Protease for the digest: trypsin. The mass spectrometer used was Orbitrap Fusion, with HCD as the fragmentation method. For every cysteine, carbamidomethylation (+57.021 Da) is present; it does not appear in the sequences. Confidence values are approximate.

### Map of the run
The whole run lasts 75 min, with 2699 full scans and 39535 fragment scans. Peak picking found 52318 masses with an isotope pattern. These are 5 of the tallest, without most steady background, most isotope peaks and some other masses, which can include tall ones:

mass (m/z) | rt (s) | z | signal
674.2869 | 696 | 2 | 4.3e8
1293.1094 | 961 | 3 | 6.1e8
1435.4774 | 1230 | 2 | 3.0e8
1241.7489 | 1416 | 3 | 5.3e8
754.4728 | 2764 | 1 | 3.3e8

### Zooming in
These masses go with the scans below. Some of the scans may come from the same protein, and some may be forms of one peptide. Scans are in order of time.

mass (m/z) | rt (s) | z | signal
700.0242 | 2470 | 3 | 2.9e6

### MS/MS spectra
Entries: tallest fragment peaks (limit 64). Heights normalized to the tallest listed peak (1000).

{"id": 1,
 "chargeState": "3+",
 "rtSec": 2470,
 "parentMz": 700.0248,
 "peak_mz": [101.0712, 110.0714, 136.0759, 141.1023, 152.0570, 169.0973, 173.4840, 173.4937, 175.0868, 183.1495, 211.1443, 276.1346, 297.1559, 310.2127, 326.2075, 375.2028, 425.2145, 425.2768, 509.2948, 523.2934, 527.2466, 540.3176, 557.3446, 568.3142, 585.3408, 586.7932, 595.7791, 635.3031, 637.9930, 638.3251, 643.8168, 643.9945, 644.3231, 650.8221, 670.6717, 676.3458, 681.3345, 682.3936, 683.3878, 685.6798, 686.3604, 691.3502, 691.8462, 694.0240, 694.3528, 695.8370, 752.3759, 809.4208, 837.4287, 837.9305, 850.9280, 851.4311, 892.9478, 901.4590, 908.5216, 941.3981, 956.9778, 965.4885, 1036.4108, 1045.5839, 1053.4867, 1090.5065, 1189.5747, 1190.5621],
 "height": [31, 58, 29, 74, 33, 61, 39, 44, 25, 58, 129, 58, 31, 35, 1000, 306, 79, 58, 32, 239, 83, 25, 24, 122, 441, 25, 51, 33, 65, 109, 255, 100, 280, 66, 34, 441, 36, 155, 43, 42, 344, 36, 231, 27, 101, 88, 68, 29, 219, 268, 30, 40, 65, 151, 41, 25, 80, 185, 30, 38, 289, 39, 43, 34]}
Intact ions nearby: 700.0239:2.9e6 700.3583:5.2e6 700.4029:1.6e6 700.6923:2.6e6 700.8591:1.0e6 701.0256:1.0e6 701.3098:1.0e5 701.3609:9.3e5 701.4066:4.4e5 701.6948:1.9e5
Interpretation: SEEKKNTGSLLSGQEPHQK selected as M+1 [0.25]
Peak labels: 101.0712 -> immonium Q; 110.0714 -> immonium H; 638.3251 -> y5+; 691.3502 -> y13++; 691.8462 -> y13++ 13C; 694.0240 -> parent-NH3+++; 694.3528 -> parent-NH3+++ 13C

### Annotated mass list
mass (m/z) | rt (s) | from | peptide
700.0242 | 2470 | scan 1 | SEEKKNTGSLLSGQEPHQK selected as M+1 (only a guess)